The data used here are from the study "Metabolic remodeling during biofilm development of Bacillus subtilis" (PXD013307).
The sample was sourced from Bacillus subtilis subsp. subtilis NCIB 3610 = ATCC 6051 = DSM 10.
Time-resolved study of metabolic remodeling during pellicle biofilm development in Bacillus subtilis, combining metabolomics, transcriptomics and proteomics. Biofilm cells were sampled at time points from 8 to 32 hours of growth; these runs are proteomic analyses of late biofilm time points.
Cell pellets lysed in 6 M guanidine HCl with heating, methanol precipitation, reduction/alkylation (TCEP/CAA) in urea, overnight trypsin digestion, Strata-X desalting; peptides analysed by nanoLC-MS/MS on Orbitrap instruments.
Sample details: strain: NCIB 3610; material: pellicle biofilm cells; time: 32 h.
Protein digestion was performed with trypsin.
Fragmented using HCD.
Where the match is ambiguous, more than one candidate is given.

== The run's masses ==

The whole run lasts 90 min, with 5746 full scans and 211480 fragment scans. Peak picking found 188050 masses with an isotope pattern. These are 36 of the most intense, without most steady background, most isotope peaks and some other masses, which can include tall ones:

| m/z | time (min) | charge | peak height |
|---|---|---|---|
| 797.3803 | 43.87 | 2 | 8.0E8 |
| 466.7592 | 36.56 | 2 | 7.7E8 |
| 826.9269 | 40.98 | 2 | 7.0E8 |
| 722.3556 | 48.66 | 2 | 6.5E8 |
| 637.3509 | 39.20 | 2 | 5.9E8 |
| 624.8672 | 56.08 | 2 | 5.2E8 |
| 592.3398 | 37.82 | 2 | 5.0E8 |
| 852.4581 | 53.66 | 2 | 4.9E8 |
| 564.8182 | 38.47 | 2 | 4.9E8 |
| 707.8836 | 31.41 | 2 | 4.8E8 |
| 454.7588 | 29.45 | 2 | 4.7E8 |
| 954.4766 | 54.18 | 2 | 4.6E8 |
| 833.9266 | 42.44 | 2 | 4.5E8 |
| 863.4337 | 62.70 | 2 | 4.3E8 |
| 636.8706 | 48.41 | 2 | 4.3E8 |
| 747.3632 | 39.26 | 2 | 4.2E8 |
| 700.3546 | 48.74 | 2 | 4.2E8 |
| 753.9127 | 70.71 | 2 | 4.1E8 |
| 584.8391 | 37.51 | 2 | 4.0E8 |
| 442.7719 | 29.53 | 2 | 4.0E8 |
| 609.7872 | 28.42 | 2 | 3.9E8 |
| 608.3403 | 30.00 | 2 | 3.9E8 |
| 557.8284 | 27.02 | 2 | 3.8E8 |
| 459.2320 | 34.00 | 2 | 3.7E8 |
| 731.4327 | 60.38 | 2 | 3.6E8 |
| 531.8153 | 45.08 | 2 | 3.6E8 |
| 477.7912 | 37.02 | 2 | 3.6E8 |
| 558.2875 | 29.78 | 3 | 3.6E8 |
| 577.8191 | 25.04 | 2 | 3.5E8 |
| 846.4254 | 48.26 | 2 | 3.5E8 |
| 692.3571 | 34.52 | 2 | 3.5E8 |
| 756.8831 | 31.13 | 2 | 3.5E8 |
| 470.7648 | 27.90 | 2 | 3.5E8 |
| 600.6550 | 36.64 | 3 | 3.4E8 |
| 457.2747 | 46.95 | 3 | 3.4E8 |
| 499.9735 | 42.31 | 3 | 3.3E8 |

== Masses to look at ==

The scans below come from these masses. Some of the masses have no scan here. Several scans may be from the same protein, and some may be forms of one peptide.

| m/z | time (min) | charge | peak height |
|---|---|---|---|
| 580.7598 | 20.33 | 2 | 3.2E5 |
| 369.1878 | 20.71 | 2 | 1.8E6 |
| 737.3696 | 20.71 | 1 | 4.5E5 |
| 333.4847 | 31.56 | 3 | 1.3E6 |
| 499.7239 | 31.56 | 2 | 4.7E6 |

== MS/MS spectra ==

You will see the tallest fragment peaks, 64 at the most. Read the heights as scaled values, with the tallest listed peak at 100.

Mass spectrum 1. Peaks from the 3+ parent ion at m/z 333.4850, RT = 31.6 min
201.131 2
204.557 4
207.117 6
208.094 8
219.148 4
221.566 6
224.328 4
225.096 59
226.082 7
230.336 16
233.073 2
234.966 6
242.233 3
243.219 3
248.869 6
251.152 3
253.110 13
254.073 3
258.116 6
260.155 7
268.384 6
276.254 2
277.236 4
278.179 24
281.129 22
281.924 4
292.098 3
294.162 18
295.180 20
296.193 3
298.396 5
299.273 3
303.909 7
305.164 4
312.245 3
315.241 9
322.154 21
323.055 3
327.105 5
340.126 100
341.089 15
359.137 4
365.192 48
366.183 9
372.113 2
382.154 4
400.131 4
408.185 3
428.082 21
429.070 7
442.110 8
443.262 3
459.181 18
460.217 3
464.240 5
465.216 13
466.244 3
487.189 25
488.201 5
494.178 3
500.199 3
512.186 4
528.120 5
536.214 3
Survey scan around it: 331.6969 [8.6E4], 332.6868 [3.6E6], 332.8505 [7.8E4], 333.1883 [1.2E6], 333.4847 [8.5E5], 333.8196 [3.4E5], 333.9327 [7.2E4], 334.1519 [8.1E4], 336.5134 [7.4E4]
Possible sequences:
#1 SHDFFSMK [0.90]
Matched peaks: 340.126 -> b3, 225.096 -> b2, 365.192 -> y3, 487.189 -> b4, 488.201 -> b4 isotope

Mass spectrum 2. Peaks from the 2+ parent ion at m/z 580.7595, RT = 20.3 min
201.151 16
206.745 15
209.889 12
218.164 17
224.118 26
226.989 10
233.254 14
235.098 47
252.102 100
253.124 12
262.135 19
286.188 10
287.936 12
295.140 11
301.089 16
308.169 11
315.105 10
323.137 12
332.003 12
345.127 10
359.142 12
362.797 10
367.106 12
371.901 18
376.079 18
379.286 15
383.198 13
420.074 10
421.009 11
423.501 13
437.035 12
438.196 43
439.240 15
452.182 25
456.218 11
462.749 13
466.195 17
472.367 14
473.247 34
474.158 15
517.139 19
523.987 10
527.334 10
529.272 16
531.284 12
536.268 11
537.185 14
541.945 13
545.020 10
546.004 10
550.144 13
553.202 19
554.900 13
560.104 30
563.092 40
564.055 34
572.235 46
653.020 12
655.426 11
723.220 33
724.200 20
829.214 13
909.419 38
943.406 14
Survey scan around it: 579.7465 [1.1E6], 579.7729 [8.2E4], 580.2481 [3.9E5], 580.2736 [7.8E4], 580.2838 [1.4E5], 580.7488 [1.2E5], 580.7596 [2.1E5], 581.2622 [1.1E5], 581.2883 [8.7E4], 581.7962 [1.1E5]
Possible sequences:
#1 NHWYSPNDK [0.99]
Matched peaks: 252.102 -> b2, 572.235 -> precursor-NH3++, 438.196 -> b3, 909.419 -> y7, 473.247 -> y4, 224.118 -> a2, 262.135 -> y2, 359.142 -> y3-NH3, 456.218 -> y4-NH3

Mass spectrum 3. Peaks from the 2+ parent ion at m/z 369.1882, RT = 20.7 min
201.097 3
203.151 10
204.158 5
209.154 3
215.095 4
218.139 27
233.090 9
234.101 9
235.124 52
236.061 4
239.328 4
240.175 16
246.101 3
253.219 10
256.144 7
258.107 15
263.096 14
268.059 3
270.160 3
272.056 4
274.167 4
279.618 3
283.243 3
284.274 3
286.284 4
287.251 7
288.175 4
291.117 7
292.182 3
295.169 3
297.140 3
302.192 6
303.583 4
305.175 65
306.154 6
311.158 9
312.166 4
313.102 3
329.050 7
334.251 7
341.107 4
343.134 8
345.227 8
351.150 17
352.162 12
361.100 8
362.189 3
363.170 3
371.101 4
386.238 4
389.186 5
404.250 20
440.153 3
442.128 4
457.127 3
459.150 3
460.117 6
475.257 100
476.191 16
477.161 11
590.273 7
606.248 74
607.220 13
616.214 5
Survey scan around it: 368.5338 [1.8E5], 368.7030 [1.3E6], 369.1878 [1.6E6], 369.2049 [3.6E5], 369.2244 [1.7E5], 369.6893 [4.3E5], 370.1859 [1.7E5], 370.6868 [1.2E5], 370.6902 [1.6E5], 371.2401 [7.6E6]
Possible sequences:
#1 MMAVSAK [0.90]
Matched peaks: 305.175 -> y3, 404.250 -> y4, 263.096 -> b2, 386.238 -> y4-H2O

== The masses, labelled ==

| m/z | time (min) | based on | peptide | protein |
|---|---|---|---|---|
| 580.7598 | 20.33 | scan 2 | NHWYSPNDK | resE |
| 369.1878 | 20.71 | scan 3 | MMAVSAK | purK |
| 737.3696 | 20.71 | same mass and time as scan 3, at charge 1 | MMAVSAK | purK |
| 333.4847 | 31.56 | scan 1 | SHDFFSMK | nrdF |
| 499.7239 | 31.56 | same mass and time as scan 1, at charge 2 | SHDFFSMK | nrdF |